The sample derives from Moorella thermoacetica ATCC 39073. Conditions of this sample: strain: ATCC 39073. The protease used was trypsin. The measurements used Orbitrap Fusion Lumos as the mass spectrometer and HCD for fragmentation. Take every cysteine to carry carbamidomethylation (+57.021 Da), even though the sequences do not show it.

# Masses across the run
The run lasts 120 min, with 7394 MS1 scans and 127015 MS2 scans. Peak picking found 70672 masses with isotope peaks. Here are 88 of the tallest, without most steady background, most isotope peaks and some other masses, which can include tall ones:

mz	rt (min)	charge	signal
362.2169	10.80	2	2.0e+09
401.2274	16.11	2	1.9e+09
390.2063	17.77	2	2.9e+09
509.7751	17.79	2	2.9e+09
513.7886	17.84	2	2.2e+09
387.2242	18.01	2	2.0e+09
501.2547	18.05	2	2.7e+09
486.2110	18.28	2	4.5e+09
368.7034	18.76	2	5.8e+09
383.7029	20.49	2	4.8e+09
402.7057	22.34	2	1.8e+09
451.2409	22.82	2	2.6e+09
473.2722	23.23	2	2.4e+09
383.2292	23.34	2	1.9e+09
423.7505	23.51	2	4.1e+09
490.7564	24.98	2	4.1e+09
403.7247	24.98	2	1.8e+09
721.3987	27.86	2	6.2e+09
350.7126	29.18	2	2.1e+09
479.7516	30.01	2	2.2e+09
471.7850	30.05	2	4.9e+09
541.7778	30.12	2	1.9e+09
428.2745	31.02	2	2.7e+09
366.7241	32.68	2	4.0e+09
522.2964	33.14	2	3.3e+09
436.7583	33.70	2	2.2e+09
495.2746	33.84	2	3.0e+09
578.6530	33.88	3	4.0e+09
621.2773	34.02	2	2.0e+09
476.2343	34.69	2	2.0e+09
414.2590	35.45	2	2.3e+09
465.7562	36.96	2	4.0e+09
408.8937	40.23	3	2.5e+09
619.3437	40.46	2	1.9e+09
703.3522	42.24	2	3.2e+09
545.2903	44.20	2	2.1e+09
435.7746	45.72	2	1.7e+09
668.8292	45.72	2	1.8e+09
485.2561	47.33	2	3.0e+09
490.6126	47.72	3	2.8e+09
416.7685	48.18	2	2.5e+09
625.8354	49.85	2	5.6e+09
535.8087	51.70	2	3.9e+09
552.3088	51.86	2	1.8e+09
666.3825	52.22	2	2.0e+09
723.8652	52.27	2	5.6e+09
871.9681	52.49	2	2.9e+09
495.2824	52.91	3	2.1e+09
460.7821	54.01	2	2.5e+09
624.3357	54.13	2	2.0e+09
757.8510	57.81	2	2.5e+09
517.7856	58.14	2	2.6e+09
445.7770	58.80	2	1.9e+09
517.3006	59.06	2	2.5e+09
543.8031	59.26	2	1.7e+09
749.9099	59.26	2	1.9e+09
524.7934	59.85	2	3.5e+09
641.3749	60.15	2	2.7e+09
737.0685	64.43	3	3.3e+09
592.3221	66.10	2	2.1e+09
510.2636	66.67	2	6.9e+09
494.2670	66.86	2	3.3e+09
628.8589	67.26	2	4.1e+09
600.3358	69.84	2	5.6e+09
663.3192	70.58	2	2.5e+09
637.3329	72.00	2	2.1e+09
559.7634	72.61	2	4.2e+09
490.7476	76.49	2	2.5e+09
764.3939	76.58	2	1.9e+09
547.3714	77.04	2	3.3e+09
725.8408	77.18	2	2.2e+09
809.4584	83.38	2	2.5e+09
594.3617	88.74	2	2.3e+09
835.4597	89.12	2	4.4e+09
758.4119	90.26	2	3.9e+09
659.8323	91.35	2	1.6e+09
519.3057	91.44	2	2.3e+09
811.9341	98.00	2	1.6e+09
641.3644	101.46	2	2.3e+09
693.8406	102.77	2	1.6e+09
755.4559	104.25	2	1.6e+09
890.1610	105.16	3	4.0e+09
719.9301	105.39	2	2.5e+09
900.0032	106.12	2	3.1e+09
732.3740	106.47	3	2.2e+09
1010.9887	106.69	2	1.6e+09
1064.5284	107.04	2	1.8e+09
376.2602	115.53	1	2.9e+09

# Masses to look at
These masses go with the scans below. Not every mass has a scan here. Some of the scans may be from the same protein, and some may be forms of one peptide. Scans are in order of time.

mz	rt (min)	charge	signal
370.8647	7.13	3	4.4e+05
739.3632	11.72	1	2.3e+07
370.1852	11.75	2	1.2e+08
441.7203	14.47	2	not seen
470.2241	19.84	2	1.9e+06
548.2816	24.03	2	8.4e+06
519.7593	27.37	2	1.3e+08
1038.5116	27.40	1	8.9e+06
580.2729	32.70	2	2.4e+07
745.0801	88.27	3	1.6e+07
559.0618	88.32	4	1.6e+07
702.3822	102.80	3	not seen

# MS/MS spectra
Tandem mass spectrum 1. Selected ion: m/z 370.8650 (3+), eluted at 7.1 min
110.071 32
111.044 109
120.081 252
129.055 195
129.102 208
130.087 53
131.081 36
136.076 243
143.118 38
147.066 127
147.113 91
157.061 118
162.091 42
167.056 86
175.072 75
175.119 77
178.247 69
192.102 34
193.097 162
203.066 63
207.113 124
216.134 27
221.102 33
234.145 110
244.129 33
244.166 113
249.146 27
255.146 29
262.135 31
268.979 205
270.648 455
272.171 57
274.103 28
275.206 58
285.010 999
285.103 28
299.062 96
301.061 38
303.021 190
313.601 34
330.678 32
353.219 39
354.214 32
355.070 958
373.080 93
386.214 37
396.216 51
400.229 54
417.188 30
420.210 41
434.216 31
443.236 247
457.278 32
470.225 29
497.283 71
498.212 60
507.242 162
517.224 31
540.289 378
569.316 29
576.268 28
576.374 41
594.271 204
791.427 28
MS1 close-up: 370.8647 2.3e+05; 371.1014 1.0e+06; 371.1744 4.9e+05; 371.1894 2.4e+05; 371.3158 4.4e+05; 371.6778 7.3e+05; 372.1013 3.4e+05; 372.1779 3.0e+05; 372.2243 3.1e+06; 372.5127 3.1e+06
Peaks accounted for: no ion series assigned
Best match: none found

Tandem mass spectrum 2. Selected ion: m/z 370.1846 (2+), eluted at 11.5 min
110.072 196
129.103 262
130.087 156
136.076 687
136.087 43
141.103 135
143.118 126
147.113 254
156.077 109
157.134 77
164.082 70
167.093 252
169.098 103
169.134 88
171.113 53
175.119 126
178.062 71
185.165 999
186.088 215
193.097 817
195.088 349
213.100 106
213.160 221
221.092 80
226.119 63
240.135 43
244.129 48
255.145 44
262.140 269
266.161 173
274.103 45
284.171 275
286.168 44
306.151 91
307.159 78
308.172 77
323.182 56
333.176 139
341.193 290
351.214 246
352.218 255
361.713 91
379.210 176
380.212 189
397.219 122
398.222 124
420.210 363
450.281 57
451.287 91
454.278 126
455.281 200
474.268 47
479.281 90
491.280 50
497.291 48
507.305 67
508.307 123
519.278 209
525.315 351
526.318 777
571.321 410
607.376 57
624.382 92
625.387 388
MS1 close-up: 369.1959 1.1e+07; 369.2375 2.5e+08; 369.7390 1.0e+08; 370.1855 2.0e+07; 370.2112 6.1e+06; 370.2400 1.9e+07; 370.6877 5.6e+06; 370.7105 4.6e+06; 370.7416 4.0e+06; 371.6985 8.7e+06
Peaks accounted for:
y1: 147.113
y2: 262.140
y3: 333.176
y4: 420.210
y5: 519.278
b2: 221.092
y1-H2O: 129.103
y1-NH3: 130.087
y2-H2O: 244.129
a2: 193.097
int(SAD): 274.103
imm. Y: 136.076
Best match: GYVSADK
Confidence in the match: confident
From: DNA-directed RNA polymerase subunit alpha (rpoA, Q2RFS6)

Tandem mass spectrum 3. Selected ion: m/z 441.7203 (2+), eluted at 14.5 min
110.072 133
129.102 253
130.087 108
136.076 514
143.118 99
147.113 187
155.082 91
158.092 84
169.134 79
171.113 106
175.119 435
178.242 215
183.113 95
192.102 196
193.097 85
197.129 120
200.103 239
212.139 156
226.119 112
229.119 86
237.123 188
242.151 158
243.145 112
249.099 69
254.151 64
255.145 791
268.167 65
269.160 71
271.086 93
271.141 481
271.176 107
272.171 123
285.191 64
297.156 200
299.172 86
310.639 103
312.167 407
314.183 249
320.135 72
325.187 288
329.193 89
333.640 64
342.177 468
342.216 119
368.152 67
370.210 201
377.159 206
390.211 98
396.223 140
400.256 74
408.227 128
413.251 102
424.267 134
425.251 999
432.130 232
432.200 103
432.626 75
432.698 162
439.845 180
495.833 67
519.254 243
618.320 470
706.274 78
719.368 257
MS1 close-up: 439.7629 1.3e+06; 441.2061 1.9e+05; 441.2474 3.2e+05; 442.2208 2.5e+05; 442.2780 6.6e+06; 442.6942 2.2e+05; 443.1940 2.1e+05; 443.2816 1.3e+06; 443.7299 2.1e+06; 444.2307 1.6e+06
Peaks accounted for:
y1: 175.119
y3: 390.211
y4: 519.254
y5: 618.320
y6: 719.368
y1-NH3: 158.092
a2: 237.123
imm. Y: 136.076
Best match: YTVENTR
Confidence in the match: confident
From: DNA-directed RNA polymerase subunit alpha (rpoA, Q2RFS6)

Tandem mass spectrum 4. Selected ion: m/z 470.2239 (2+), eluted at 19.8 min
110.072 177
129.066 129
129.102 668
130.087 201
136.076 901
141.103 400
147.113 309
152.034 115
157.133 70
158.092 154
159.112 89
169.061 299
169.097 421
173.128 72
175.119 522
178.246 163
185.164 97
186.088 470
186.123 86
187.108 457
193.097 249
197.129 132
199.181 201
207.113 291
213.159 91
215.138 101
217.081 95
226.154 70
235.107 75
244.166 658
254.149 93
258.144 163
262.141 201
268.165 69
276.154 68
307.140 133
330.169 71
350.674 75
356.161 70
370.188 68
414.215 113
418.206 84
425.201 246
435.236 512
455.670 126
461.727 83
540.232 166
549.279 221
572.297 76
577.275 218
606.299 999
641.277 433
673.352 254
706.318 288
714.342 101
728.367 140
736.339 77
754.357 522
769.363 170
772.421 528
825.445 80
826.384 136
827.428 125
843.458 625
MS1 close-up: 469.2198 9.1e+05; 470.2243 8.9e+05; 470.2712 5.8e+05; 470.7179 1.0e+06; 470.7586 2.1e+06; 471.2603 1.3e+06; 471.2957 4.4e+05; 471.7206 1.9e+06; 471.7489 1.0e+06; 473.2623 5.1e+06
Peaks accounted for:
y1: 147.113
y2: 262.141
y3: 425.201
y4: 540.232
y5: 641.277
y6: 754.357
b2: 186.088
y1-H2O: 129.102
y1-NH3: 130.087
y6-H2O: 736.339
b2-NH3: 169.061
a2: 158.092
int(ITD): 330.169
imm. Y: 136.076
Best match: GQITDYDK
Confidence in the match: confident
From: DNA-directed RNA polymerase subunit alpha (rpoA, Q2RFS6)

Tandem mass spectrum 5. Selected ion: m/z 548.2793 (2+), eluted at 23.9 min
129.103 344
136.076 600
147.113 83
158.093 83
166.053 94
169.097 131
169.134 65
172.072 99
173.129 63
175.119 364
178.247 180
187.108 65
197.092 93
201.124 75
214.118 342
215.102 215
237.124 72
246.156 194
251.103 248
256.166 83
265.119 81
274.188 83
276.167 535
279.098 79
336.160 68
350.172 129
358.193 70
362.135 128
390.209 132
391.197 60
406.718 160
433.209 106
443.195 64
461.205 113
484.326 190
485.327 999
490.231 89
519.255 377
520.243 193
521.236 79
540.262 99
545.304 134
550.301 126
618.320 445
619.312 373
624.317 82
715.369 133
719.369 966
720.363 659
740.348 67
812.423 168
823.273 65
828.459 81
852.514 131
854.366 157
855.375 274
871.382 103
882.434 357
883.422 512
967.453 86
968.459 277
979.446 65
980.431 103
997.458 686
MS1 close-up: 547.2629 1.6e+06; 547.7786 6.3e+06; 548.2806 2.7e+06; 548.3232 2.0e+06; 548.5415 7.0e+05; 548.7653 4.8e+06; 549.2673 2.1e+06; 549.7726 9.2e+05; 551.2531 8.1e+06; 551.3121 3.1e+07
Relative to scan 3, this peptide measures about 213.12 Da heavier. Shared peaks include that scan's y1, y3, y4, y5 and y6.
Peaks accounted for:
y1: 175.119
y2: 276.167
y3: 390.209
y4: 519.255
y5: 618.320
y6: 719.369
y7: 882.434
b2: 214.118
y1-NH3: 158.093
y7-NH3 2+: 433.209
y8-NH3: 979.446
y8-NH3 2+: 490.231
b2-NH3: 197.092
b4-NH3: 461.205
imm. Y: 136.076
Best match: VNYTVENTR
Confidence in the match: probable
From: DNA-directed RNA polymerase subunit alpha (rpoA, Q2RFS6)

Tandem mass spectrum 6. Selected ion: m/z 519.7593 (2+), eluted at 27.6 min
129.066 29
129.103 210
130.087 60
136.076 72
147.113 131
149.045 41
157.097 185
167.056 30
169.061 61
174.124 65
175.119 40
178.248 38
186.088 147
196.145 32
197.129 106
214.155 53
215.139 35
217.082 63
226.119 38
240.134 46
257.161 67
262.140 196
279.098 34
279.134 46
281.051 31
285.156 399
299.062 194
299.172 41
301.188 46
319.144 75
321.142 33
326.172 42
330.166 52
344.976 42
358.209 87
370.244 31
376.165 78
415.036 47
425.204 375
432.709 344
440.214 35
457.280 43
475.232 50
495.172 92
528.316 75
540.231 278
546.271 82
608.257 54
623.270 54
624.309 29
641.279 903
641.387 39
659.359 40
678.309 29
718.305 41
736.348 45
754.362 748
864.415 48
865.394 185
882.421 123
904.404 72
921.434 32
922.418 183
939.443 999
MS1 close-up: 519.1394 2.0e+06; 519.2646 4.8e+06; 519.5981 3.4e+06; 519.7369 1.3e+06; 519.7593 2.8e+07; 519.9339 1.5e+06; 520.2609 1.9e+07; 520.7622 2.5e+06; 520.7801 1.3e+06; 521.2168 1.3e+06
Compared with scan 4, the neutral mass is about 99.07 Da heavier. Recurring here: that scan's y1, y2, y3, y4, y5 and y6. Shifted by that mass: scan 4's b2 to 285.156 (b3 here).
Peaks accounted for:
y1: 147.113
y2: 262.140
y3: 425.204
y4: 540.231
y5: 641.279
y5 2+: 321.142
y6: 754.362
y7: 882.421
y8: 939.443
b2: 157.097
b3: 285.156
y1-NH3: 130.087
y5-H2O: 623.270
y6-H2O: 736.348
y7-H2O: 864.415
y7-NH3: 865.394
y7-H2O 2+: 432.709
y8-H2O: 921.434
y8-NH3: 922.418
a2: 129.103
a3: 257.161
int(GQ): 186.088
int(IT-H2O): 197.129
int(IT): 215.139
int(TD): 217.082
int(DY): 279.098
int(GQI): 299.172
int(ITD): 330.166
int(TDYD): 495.172
imm. Y: 136.076
Best match: VGQITDYDK
Confidence in the match: confident
From: DNA-directed RNA polymerase subunit alpha (rpoA, Q2RFS6)

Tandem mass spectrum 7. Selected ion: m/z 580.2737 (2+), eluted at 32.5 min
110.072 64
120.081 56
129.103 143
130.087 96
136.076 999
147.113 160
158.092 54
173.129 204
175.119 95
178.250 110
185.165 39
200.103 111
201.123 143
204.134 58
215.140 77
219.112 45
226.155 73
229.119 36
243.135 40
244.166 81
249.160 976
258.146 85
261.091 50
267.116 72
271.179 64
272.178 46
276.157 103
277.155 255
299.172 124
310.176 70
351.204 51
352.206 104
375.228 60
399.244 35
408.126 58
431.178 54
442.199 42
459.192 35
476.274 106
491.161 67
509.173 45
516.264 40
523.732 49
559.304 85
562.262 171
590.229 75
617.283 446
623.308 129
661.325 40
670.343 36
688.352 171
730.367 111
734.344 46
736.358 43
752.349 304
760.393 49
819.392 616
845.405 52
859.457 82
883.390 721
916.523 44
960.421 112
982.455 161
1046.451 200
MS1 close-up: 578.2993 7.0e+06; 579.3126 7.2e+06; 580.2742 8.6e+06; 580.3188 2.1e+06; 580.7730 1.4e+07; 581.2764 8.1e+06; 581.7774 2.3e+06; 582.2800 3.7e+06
Peaks accounted for:
y1: 147.113
y2: 276.157
y3: 375.228
y4: 476.274
y5: 623.308
y6: 752.349
y7: 883.390
y7 2+: 442.199
y8: 1046.451
y8 2+: 523.732
b2: 277.155
y1-H2O: 129.103
y1-NH3: 130.087
y2-H2O: 258.146
y6-CH4SO: 688.352
y6-H2O: 734.344
y7-CH4SO: 819.392
y8-CH4SO: 982.455
a2: 249.160
int(VE): 229.119
int(ME): 261.091
int(MEM(ox)): 408.126
int(MEM(ox)T): 509.173
imm. Y: 136.076
Best match: LYMEM(ox)TVEK
Confidence in the match: confident
From: DNA-directed RNA polymerase subunit alpha (rpoA, Q2RFS6)
Probable second peptide in the scan: SLDDLPANCR (2+), giving y1 175.119, b2 201.123, b4 431.178, y5 617.283, y6 730.367, y8 960.421

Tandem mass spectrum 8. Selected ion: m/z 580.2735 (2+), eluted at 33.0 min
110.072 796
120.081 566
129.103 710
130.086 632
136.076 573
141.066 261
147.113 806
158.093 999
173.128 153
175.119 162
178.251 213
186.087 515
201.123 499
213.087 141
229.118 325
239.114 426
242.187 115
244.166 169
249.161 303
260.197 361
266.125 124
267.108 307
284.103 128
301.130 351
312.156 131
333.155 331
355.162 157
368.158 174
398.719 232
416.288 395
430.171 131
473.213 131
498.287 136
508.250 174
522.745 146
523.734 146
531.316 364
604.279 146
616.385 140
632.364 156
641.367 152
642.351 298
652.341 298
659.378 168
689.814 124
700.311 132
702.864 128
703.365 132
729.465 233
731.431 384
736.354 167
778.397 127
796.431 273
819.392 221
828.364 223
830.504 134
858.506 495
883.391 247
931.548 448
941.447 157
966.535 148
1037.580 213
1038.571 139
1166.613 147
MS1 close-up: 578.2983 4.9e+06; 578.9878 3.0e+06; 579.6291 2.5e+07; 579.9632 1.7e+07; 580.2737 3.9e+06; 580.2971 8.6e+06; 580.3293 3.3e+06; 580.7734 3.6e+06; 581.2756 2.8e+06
The same precursor as scan 7 and at about the same time. A modification may sit on another residue here, which would move the fragments between the two sites. The peaks in common include that scan's y1, y7 and y8 2+.
Peaks accounted for:
y1: 147.113
y6: 736.354
y7: 883.391
y8 2+: 523.734
y1-H2O: 129.103
y1-NH3: 130.086
y7-CH4SO: 819.392
a2: 249.161
imm. Y: 136.076
Best match: LYM(ox)EMTVEK
Confidence in the match: probable
From: DNA-directed RNA polymerase subunit alpha (rpoA, Q2RFS6)
Probable second peptide in the scan: NAFTHEAGIHQDGVLK (3+), giving b2 186.087, y2 260.197, b3 333.155, y4 416.288, y5 531.316, y7 796.431, b8 828.364, b9 941.447, y9 966.535, y10 1037.580, y11 1166.613

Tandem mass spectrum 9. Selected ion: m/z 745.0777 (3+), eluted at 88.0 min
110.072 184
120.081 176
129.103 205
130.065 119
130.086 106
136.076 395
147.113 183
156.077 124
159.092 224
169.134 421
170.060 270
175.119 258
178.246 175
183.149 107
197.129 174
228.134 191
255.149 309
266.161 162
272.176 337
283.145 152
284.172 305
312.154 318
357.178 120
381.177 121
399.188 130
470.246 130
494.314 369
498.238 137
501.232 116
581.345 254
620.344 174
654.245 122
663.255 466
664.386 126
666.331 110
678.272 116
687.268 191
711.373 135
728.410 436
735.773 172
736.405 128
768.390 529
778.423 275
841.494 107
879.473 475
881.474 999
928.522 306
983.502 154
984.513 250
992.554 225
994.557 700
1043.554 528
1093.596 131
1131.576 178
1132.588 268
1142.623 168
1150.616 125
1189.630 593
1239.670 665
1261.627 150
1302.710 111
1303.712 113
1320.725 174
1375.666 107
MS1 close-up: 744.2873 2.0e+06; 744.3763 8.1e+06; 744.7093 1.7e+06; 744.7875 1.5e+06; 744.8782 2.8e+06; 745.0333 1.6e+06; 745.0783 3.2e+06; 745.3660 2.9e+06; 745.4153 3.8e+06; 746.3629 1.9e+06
Peaks accounted for:
y1: 147.113
y2: 284.172
y4: 494.314
y5: 581.345
y6: 728.410
y7: 841.494
y8: 928.522
y9: 1043.554
y10: 1142.623
y11: 1239.670
y11 2+: 620.344
b4: 501.232
b6: 711.373
b7: 768.390
b8: 881.474
b9: 994.557
y1-H2O: 129.103
y1-NH3: 130.086
y2-H2O: 266.161
int(PV-CO): 169.134
int(PV): 197.129
int(PVD): 312.154
int(PVDS): 399.188
imm. H: 110.072
imm. F: 120.081
Best match: KEDQPIGIIPVDSLFSPIHK
Confidence in the match: confident
From: DNA-directed RNA polymerase subunit alpha (rpoA, Q2RFS6)

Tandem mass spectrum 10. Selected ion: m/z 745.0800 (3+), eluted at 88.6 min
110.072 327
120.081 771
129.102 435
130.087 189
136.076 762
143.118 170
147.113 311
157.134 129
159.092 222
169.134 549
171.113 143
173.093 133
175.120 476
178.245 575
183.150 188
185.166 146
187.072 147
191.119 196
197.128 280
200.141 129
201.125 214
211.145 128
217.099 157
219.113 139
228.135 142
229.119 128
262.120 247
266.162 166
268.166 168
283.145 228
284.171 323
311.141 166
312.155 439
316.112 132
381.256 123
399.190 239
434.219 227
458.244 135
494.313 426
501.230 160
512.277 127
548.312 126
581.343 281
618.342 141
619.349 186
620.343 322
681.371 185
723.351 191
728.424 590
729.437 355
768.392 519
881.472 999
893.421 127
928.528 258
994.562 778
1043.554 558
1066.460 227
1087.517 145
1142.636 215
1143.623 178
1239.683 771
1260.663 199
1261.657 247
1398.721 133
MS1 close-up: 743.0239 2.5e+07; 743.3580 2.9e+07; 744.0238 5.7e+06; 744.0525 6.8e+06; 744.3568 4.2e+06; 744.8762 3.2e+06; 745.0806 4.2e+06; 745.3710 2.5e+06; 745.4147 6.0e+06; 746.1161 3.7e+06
Same precursor as scan 9. Shared peaks include scan 9's y2, y4, y5, y8, y9, y10, y11 and y11 2+.
Peaks accounted for:
y1: 147.113
y2: 284.171
y4: 494.313
y5: 581.343
y8: 928.528
y9: 1043.554
y10: 1142.636
y11: 1239.683
y11 2+: 620.343
b4: 501.230
b7: 768.392
b8: 881.472
b9: 994.562
y1-H2O: 129.102
y1-NH3: 130.087
y2-H2O: 266.162
int(PIG): 268.166
int(PVD): 312.155
int(PVDS): 399.190
int(PVDSL): 512.277
imm. H: 110.072
imm. F: 120.081
Best match: KEDQPIGIIPVDSLFSPIHK
Confidence in the match: confident
From: DNA-directed RNA polymerase subunit alpha (rpoA, Q2RFS6)

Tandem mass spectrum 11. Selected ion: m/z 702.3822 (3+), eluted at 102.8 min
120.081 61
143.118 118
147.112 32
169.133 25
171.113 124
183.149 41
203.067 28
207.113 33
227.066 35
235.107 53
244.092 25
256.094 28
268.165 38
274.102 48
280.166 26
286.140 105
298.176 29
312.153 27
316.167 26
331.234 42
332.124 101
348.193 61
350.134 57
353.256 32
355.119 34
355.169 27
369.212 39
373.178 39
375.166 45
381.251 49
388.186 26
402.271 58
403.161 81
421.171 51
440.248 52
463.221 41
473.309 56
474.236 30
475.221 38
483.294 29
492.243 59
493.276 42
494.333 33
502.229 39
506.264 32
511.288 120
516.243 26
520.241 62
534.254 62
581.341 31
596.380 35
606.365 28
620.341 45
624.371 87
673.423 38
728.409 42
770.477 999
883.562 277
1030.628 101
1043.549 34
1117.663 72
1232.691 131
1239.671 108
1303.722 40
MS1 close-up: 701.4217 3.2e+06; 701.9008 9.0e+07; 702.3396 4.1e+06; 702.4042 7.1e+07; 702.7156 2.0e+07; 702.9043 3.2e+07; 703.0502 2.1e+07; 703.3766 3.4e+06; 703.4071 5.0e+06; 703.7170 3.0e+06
Against scan 9, this peptide measures about 128.09 Da lighter. The peaks in common include that scan's y1, y5, y6, y9, y11 and y11 2+.
Peaks accounted for:
y1: 147.112
y5: 581.341
y6: 728.409
y9: 1043.549
y11: 1239.671
y11 2+: 620.341
b2-H2O: 227.066
imm. F: 120.081
Best match: EDQPIGIIPVDSLFSPIHK
Confidence in the match: probable
From: DNA-directed RNA polymerase subunit alpha (rpoA, Q2RFS6)
Probable second peptide in the scan: VADSFLPSLAAALK (2+), giving b2 171.113, b3 286.140, y3 331.234, y4 402.271, y5 473.309, b5 520.241, y7 673.423, y8 770.477, y9 883.562, y10 1030.628, y11 1117.663, y12 1232.691, y13 1303.722

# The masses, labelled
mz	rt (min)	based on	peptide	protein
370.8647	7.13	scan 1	no label	-
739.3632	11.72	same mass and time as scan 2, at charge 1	GYVSADK	rpoA
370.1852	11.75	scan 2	GYVSADK	rpoA
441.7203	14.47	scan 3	YTVENTR	rpoA
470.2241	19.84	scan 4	GQITDYDK	rpoA
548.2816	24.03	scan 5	VNYTVENTR	rpoA
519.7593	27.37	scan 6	VGQITDYDK	rpoA
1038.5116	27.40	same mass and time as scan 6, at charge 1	VGQITDYDK	rpoA
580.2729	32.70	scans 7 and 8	LYMEM(ox)TVEK	rpoA
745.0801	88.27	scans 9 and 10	KEDQPIGIIPVDSLFSPIHK	rpoA
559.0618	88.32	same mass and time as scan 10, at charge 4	KEDQPIGIIPVDSLFSPIHK	rpoA
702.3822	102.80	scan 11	EDQPIGIIPVDSLFSPIHK	rpoA

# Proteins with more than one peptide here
- Scans 2, 3, 4, 5, 6, 7, 8, 9, 10 and 11: 8 peptides of DNA-directed RNA polymerase subunit alpha (rpoA, Q2RFS6). These scans cover residues 134-142, 145-151 and 154-191 of its 313 residues.